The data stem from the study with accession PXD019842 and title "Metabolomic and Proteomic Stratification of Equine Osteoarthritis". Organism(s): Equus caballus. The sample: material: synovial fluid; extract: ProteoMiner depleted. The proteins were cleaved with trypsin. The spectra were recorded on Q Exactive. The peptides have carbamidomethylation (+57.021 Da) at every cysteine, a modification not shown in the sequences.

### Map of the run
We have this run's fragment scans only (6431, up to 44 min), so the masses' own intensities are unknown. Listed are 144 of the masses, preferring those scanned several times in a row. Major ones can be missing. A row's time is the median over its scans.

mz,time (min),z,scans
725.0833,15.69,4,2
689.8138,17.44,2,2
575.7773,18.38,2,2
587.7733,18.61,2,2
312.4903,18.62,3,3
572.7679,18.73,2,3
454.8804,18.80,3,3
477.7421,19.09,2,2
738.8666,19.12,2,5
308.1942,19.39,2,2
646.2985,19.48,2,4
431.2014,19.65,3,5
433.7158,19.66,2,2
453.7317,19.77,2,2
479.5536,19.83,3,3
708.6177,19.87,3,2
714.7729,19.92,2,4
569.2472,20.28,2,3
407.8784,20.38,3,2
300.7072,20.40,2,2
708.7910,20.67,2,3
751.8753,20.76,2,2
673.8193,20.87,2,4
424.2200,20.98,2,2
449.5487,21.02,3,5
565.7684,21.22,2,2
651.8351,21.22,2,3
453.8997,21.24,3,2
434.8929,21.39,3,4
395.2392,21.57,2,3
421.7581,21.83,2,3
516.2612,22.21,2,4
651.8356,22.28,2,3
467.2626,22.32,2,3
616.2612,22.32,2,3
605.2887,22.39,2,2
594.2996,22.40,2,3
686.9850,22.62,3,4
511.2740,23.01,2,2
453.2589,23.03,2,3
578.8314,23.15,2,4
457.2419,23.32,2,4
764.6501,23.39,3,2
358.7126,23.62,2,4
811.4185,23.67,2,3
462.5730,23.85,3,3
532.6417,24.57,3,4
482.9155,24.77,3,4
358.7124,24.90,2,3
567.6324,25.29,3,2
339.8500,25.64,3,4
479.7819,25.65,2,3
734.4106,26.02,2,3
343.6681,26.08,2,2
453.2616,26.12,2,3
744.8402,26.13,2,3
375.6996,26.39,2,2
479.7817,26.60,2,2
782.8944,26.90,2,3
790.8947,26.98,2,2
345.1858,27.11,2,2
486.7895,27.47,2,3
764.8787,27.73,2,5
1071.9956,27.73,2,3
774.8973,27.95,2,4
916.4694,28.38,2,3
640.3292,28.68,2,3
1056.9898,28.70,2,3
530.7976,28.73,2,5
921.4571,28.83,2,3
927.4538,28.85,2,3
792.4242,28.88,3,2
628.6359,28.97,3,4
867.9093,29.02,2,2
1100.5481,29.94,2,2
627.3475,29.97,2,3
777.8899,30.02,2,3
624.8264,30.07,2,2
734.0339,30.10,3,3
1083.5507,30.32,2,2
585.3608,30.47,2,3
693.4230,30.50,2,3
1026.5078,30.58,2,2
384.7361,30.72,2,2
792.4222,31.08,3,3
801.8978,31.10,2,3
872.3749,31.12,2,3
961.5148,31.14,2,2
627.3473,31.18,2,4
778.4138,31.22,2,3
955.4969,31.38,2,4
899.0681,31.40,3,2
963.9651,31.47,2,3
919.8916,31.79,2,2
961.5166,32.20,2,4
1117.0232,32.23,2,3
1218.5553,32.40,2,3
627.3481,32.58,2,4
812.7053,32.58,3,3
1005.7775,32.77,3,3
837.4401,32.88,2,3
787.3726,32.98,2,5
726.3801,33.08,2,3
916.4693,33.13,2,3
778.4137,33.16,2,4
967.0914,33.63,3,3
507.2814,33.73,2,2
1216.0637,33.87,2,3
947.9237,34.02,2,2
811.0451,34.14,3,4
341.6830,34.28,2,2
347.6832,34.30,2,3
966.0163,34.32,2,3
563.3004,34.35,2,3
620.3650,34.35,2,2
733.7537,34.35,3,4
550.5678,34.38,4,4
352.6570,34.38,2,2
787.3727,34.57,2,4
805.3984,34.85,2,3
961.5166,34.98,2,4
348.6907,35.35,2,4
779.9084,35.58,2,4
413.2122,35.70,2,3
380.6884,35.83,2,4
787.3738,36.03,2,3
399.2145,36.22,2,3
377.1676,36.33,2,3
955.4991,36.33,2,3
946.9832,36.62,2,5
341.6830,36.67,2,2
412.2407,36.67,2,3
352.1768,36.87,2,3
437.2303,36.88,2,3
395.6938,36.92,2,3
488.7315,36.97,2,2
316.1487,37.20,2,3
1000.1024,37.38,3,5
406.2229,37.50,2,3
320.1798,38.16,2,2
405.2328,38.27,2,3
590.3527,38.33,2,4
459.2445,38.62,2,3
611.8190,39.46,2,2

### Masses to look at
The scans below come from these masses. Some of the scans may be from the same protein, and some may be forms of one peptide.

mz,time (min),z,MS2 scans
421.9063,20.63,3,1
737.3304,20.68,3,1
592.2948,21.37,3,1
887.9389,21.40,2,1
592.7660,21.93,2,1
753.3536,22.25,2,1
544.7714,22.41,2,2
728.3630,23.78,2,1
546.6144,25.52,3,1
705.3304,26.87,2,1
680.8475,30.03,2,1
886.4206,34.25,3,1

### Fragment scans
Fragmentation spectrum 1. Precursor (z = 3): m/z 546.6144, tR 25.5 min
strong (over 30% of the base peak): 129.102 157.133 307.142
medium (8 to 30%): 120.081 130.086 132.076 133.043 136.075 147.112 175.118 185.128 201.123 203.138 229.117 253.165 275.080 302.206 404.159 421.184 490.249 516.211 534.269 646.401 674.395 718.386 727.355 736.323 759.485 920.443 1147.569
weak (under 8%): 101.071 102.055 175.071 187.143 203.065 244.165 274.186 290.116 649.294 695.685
Fragment matches: 147.112: y1+ +K | 307.142: y2+ +C | 421.184: y3+ +N | 534.269: y4+ +L | 649.294: y5+ +D | 736.323: y6+ +S | 727.355: y12++ | 185.128: b2+ +AI | 674.395: b6+ | 129.102: y1-H2O+ | 130.086: y1-NH3+ | 290.116: y2-NH3+ | 404.159: y3-NH3+ | 157.133: a2+ | 646.401: a6+ | 175.071: internal-DS-CO | 201.123: internal-LD-CO | 203.065: internal-DS | 229.117: internal-LD | 275.080: internal-NC | 133.043: immonium C(cam) | 136.075: immonium Y
Peptide: AILRYGLDSDLNCK (prob. 99%)

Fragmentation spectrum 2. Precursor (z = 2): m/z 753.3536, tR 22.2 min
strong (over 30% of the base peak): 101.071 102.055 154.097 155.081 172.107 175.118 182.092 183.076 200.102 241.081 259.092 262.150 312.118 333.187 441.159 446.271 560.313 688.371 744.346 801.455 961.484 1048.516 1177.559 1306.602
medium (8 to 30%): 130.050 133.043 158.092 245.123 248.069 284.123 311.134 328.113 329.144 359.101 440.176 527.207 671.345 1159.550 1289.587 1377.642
Fragment matches: 175.118: y1+ +R | 262.150: y2+ +S | 333.187: y3+ +A | 446.271: y4+ +L | 560.313: y5+ +N | 688.371: y6+ +Q | 801.455: y7+ +L | 961.484: y8+ +C | 1048.516: y9+ +S | 1177.559: y10+ +E | 1306.602: y11+ +E | 1377.642: y12+ +A | 200.102: b2+ +QA | 329.144: b3+ +E | 158.092: y1-NH3+ | 245.123: y2-NH3+ | 671.345: y6-NH3+ | 1159.550: y10-H2O+ | 182.092: b2-H2O+ | 183.076: b2-NH3+ | 311.134: b3-H2O+ | 312.118: b3-NH3+ | 440.176: b4-H2O+ | 441.159: b4-NH3+ | 527.207: b5-H2O+ | 101.071: a1+ | 172.107: a2+ | 744.346: parent-H2O++ | 241.081: internal-EE-H2O | 248.069: internal-SC | 259.092: internal-EE | 102.055: immonium E | 133.043: immonium C(cam)
Peptide: QAEESCLQNLASR (prob. 99%)

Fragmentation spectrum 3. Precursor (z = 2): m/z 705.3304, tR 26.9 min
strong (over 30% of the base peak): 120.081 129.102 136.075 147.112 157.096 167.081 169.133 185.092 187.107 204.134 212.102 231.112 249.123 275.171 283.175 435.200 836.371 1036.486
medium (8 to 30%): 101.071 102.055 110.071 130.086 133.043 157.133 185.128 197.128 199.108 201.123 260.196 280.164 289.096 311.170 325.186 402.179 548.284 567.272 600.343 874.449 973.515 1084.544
Fragment matches: 147.112: y1+ +K | 204.134: y2+ +G | 275.171: y3+ +A | 435.200: y4+ +C | 548.284: y5+ +L | 836.371: y7+ +CQ | 1036.486: y9+ +SL | 567.272: y10++ +P | 129.102: y1-H2O+ | 130.086: y1-NH3+ | 187.107: y2-NH3+ | 102.055: a1+ | 249.123: a2+ | 289.096: internal-CAG | 402.179: internal-LCQ | 101.071: immonium Q | 120.081: immonium F | 133.043: immonium C(cam)
Peptide: EFPSLCQLCAGK (prob. 99%)

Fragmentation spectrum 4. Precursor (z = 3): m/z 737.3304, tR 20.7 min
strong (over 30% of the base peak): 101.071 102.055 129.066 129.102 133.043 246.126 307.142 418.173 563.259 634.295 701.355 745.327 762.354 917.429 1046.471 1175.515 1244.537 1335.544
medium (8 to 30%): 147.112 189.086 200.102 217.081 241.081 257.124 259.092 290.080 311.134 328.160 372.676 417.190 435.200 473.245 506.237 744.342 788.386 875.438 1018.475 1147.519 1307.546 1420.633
Fragment matches: none
Peptide: not identified

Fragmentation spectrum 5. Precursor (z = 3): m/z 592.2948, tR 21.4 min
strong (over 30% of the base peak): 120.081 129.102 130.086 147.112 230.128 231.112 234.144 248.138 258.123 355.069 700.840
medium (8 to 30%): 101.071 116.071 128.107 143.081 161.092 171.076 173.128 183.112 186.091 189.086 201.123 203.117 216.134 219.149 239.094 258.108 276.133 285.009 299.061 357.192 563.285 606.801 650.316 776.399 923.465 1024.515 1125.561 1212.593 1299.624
Fragment matches: 147.112: y1+ +K | 234.144: y2+ +S | 776.399: y8+ | 923.465: y9+ +F | 1024.515: y10+ +T | 1125.561: y11+ +T | 1212.593: y12+ +S | 606.801: y12++ | 1299.624: y13+ +S | 700.840: y14++ +T | 276.133: b2+ +QF | 563.285: b5+ +VTS | 650.316: b6+ +S | 129.102: y1-H2O+ | 130.086: y1-NH3+ | 216.134: y2-H2O+ | 258.123: b2-H2O+ | 357.192: b3-H2O+ | 101.071: a1+ | 248.138: a2+ | 161.092: internal-TS-CO | 171.076: internal-TS-H2O | 173.128: internal-VT-CO | 183.112: internal-VT-H2O | 189.086: internal-TS | 201.123: internal-VT | 120.081: immonium F
Peptide: QFVTSSTTFNRGGSASK (prob. 99%)

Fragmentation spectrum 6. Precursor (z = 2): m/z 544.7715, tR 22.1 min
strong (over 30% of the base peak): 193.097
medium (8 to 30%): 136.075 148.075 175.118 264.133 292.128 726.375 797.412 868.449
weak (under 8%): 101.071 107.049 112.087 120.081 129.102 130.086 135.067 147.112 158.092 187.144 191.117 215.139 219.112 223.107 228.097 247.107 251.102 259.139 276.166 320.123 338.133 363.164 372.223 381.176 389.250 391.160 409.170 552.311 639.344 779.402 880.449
Fragment matches: 175.118: y1+ +R | 639.344: y5+ | 726.375: y6+ +S | 797.412: y7+ +A | 292.128: b2+ +YQ | 363.164: b3+ +A | 158.092: y1-NH3+ | 779.402: y7-H2O+ | 264.133: a2+ | 101.071: immonium Q | 112.087: immonium R-NH3 | 136.075: immonium Y
Peptide: YQASLSELR with a sodium ion in place of a proton (+21.982 Da); the site is not settled (prob. 90%)

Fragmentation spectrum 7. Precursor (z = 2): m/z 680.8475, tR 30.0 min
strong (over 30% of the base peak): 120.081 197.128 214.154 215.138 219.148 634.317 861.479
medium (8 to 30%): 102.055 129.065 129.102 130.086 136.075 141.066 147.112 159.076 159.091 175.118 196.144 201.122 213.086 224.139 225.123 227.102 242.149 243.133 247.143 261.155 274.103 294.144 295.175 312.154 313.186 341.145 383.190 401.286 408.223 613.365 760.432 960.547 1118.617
Fragment matches: 147.112: y1+ +K | 408.223: y3+ +NF | 634.317: y5+ +PE | 242.149: b2+ +QL | 313.186: b3+ +A | 129.102: y1-H2O+ | 130.086: y1-NH3+ | 224.139: b2-H2O+ | 225.123: b2-NH3+ | 295.175: b3-H2O+ | 214.154: a2+ | 341.145: internal-PEN | 102.055: immonium E | 120.081: immonium F | 159.091: immonium W
Peptide: QLALWDPENFK (prob. 99%)

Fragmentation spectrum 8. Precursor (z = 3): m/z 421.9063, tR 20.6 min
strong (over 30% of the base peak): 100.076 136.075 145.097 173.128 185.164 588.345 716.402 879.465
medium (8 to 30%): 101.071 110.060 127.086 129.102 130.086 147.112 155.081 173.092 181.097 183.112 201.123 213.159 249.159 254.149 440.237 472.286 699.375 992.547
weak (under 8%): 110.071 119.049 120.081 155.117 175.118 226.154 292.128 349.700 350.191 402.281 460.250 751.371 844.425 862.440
Fragment matches: 147.112: y1+ +K | 402.281: y3+ +RV | 588.345: y5+ +GE | 716.402: y6+ +Q | 879.465: y7+ +Y | 440.237: y7++ | 992.547: y8+ +I | 173.092: b2+ +AT | 129.102: y1-H2O+ | 130.086: y1-NH3+ | 699.375: y6-NH3+ | 349.700: y6-H2O++ | 350.191: y6-NH3++ | 155.081: b2-H2O+ | 254.149: b3-H2O+ | 844.425: b8-H2O+ | 145.097: a2+ | 173.128: internal-TV-CO | 183.112: internal-TV-H2O | 185.164: internal-VI-CO | 201.123: internal-TV | 213.159: internal-VI | 292.128: internal-YQ | 101.071: immonium Q | 136.075: immonium Y
Peptide: ATVIYQGERVK (prob. 99%)

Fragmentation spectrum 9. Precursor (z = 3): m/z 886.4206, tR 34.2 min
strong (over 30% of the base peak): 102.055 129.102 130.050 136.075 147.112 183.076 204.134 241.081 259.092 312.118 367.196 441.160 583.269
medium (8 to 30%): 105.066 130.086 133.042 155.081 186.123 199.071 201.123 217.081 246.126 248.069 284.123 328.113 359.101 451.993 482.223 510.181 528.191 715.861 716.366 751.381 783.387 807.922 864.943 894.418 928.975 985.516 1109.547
Fragment matches: 147.112: y1+ +K | 204.134: y2+ +G | 367.196: y3+ +Y | 482.223: y4+ +D | 583.269: y5+ +T | 783.387: y7+ +TV | 715.861: y12++ | 751.381: y13++ +A | 807.922: y14++ +L | 864.943: y15++ +N | 928.975: y16++ +Q | 985.516: y17++ +L | 183.076: b2+ +[Gln->pyro-Glu]-QA | 312.118: b3+ +E | 441.160: b4+ +E | 528.191: b5+ +S | 129.102: y1-H2O+ | 130.086: y1-NH3+ | 186.123: y2-H2O+ | 894.418: y8-NH3+ | 510.181: b5-H2O+ | 155.081: a2+ | 284.123: a3+ | 199.071: internal-ES-H2O | 201.123: internal-TV | 217.081: internal-ES | 241.081: internal-EE-H2O | 248.069: internal-SC | 259.092: internal-EE | 102.055: immonium E | 133.042: immonium C(cam) | 136.075: immonium Y | 716.366: y12++ isotope
Peptide: [Gln->pyro-Glu]-QAEESCLQNLASRYLQTVTDYGK (prob. 99%)

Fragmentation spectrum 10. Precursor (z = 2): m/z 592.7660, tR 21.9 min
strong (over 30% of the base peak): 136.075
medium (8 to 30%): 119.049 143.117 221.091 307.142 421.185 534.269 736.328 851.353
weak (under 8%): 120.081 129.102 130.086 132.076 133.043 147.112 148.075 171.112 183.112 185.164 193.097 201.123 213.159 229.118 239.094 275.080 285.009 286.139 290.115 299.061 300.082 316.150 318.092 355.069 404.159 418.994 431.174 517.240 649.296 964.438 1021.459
Compared with scan 1, the neutral mass is about 453.30 Da lighter. Recurring here: scan 1's y1+, y2+, y3+, y4+, y5+ and y6+. Shifted by that mass: that scan's b6+ to 221.091 (b2+ here).
Fragment matches: 147.112: y1+ +K | 307.142: y2+ +C | 421.185: y3+ +N | 534.269: y4+ +L | 649.296: y5+ +D | 736.328: y6+ +S | 851.353: y7+ +D | 964.438: y8+ +L | 1021.459: y9+ +G | 221.091: b2+ +YG | 129.102: y1-H2O+ | 130.086: y1-NH3+ | 290.115: y2-NH3+ | 404.159: y3-NH3+ | 517.240: y4-NH3+ | 316.150: y5-H2O++ | 193.097: a2+ | 143.117: internal-GL-CO | 171.112: internal-GL | 201.123: internal-LD-CO | 229.118: internal-LD | 275.080: internal-NC | 286.139: internal-GLD | 300.082: internal-DSD-H2O | 318.092: internal-DSD | 431.174: internal-LDSD | 133.043: immonium C(cam) | 136.075: immonium Y
Peptide: YGLDSDLNCK (prob. 99%)

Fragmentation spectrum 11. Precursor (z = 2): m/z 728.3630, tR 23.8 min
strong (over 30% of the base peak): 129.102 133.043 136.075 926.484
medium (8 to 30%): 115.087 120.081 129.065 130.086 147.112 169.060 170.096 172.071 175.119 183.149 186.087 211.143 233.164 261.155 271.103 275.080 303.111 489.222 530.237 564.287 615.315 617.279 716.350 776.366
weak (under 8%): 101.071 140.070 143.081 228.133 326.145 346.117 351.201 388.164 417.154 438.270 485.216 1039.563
Fragment matches: 175.119: y1+ +R | 489.222: y4+ +GPC | 617.279: y5+ +Q | 716.350: y6+ +V | 926.484: y8+ +PI | 1039.563: y9+ +L | 143.081: b2+ +AA | 303.111: b3+ +C | 417.154: b4+ +N | 530.237: b5+ +L | 115.087: a2+ | 346.117: internal-ACN | 388.164: internal-CNL | 438.270: internal-NLPI | 485.216: internal-CNLP | 101.071: immonium Q | 133.043: immonium C(cam)
Peptide: AACNLPIVQGPCR (prob. 99%)

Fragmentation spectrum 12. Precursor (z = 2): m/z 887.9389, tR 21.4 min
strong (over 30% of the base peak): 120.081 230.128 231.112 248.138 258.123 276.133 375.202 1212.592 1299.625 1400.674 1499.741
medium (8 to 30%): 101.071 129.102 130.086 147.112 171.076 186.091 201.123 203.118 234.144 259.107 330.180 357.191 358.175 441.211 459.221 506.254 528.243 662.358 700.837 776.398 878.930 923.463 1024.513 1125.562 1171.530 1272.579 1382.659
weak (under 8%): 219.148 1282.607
Same neutral mass as scan 5, at another charge and at about the same time. The peaks in common include that scan's y2+, y8+, y9+, y10+, y11+, y12+, y13+ and y14++.
Fragment matches: 147.112: y1+ +K | 234.144: y2+ +S | 506.254: y6+ | 662.358: y7+ +R | 776.398: y8+ +N | 923.463: y9+ +F | 1024.513: y10+ +T | 1125.562: y11+ +T | 1212.592: y12+ +S | 1299.625: y13+ +S | 1400.674: y14+ +T | 700.837: y14++ | 1499.741: y15+ +V | 276.133: b2+ +QF | 375.202: b3+ +V | 129.102: y1-H2O+ | 130.086: y1-NH3+ | 1282.607: y13-NH3+ | 1382.659: y14-H2O+ | 258.123: b2-H2O+ | 259.107: b2-NH3+ | 357.191: b3-H2O+ | 358.175: b3-NH3+ | 459.221: b4-NH3+ | 101.071: a1+ | 248.138: a2+ | 878.930: parent-H2O++ | 201.123: internal-VT | 120.081: immonium F
Peptide: QFVTSSTTFNRGGSASK (prob. 99%)

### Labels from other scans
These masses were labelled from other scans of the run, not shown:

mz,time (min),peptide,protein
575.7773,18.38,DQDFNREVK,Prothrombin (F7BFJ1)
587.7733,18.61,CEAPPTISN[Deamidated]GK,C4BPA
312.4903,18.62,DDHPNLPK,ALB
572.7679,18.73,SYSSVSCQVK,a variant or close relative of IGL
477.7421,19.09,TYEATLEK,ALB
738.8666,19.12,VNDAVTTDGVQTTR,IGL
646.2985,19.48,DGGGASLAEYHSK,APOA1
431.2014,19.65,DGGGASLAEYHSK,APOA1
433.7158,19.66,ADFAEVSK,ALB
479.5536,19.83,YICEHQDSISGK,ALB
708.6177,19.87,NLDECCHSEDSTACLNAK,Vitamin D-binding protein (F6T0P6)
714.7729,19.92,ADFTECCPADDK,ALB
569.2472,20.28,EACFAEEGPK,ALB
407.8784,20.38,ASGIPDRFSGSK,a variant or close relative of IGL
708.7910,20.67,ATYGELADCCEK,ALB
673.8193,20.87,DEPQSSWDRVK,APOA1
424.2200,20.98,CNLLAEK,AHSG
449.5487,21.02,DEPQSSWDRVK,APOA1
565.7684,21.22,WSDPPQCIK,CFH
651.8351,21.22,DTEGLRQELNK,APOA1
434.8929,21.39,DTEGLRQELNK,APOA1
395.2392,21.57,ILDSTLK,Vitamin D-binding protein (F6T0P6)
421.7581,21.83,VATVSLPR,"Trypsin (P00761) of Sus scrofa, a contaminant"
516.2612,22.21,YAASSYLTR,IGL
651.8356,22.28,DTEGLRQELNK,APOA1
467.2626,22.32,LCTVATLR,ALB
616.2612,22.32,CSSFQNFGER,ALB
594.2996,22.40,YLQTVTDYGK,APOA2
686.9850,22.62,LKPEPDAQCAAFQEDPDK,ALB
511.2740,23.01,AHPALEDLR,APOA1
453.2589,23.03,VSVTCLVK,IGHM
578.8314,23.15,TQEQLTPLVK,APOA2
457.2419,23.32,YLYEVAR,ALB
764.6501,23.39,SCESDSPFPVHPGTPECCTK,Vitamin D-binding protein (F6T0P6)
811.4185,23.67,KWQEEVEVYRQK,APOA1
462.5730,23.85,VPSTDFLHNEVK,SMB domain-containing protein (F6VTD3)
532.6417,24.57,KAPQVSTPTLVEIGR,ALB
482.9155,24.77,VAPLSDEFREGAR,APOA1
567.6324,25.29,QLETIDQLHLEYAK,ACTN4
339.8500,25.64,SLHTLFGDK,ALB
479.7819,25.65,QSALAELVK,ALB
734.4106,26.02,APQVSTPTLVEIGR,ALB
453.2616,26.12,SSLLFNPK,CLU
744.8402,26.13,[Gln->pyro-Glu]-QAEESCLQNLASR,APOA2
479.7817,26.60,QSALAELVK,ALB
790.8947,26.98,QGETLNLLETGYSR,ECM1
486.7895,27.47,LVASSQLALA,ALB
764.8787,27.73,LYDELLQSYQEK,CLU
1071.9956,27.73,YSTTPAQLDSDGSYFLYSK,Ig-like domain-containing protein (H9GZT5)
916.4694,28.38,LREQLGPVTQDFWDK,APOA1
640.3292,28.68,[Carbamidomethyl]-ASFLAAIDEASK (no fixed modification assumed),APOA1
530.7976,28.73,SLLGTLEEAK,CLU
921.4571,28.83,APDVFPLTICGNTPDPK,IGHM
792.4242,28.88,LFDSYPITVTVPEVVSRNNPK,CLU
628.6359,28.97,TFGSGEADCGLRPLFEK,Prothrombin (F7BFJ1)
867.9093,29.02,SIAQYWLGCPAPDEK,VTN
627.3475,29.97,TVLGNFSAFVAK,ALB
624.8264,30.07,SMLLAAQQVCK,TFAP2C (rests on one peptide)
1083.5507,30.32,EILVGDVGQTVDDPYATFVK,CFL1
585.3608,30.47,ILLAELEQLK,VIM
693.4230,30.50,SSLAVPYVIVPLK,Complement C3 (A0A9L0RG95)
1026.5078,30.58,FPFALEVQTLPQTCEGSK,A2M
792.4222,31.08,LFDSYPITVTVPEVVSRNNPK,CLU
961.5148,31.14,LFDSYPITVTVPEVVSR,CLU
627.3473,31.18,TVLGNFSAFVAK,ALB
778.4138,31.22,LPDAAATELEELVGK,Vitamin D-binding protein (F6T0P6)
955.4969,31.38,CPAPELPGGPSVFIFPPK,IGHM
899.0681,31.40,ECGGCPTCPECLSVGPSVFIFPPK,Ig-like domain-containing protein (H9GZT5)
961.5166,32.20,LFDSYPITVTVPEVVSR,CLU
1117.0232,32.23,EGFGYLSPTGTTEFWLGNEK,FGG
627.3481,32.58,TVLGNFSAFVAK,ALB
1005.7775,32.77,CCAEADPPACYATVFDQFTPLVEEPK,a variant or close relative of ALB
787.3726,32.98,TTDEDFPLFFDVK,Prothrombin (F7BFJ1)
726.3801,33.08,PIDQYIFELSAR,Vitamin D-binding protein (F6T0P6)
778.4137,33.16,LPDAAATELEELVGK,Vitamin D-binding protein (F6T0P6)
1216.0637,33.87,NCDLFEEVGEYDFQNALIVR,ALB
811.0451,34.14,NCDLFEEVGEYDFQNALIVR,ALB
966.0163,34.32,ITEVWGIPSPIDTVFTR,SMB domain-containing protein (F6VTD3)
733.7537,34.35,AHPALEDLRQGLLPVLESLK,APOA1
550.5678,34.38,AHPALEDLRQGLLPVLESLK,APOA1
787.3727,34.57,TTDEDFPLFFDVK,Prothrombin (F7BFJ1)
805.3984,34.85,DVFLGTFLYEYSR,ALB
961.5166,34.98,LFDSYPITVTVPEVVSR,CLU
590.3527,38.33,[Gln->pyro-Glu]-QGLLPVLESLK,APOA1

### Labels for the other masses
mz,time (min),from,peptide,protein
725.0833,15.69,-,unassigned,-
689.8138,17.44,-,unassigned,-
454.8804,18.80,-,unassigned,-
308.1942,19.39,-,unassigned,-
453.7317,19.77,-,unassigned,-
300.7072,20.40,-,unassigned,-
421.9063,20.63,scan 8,ATVIYQGERVK,APOH
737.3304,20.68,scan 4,unassigned,-
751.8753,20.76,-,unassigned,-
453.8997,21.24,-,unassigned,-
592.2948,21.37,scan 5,QFVTSSTTFNRGGSASK,FGA
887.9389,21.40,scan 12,QFVTSSTTFNRGGSASK,FGA
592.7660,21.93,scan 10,YGLDSDLNCK,SERPINF1
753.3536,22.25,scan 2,QAEESCLQNLASR,APOA2
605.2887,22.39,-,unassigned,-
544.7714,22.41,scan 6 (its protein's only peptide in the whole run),YQASLSELR with a sodium ion in place of a proton (+21.982 Da); the site is not settled,SYNE2 (rests on one peptide)
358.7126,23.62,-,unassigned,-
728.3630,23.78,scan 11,AACNLPIVQGPCR,AMBP
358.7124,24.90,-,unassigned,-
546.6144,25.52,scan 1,AILRYGLDSDLNCK,SERPINF1
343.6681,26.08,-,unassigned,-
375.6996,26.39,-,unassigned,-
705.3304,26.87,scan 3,EFPSLCQLCAGK,Transferrin (F6PKE1)
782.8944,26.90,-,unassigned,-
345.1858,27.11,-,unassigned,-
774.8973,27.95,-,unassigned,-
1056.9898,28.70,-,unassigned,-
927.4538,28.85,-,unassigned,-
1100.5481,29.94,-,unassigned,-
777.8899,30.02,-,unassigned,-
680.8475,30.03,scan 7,QLALWDPENFK,CORO1B
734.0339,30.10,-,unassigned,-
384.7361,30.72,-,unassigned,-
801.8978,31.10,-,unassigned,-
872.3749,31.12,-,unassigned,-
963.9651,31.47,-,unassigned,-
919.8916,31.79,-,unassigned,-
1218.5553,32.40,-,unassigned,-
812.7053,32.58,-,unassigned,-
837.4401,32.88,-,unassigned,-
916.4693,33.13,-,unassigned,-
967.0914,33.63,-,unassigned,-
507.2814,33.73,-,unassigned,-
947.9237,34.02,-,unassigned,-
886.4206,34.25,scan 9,[Gln->pyro-Glu]-QAEESCLQNLASRYLQTVTDYGK,APOA2
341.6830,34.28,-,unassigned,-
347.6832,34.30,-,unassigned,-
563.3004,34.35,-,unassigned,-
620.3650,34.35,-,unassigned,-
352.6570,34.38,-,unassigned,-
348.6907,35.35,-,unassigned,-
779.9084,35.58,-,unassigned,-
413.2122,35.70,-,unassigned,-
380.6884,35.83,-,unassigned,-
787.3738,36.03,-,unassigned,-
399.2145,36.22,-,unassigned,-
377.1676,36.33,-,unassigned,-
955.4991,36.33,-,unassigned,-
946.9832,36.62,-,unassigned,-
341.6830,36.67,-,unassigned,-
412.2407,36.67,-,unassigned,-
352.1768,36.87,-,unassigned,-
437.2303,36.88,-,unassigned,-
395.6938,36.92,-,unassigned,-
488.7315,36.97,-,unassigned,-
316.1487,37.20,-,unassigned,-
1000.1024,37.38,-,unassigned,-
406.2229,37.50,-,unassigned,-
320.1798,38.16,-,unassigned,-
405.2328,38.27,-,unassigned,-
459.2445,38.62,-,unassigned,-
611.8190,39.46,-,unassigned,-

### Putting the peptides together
- Scans 1 and 10: 2 peptides of Serpin family F member 1 (SERPINF1, A0A9L0TIY3). These scans cover residues 258-271 of its 426 residues.
- Scans 2 and 9: 2 peptides of Apolipoprotein A-II (APOA2, P83704). These scans cover residues 1-23 of its 76 residues.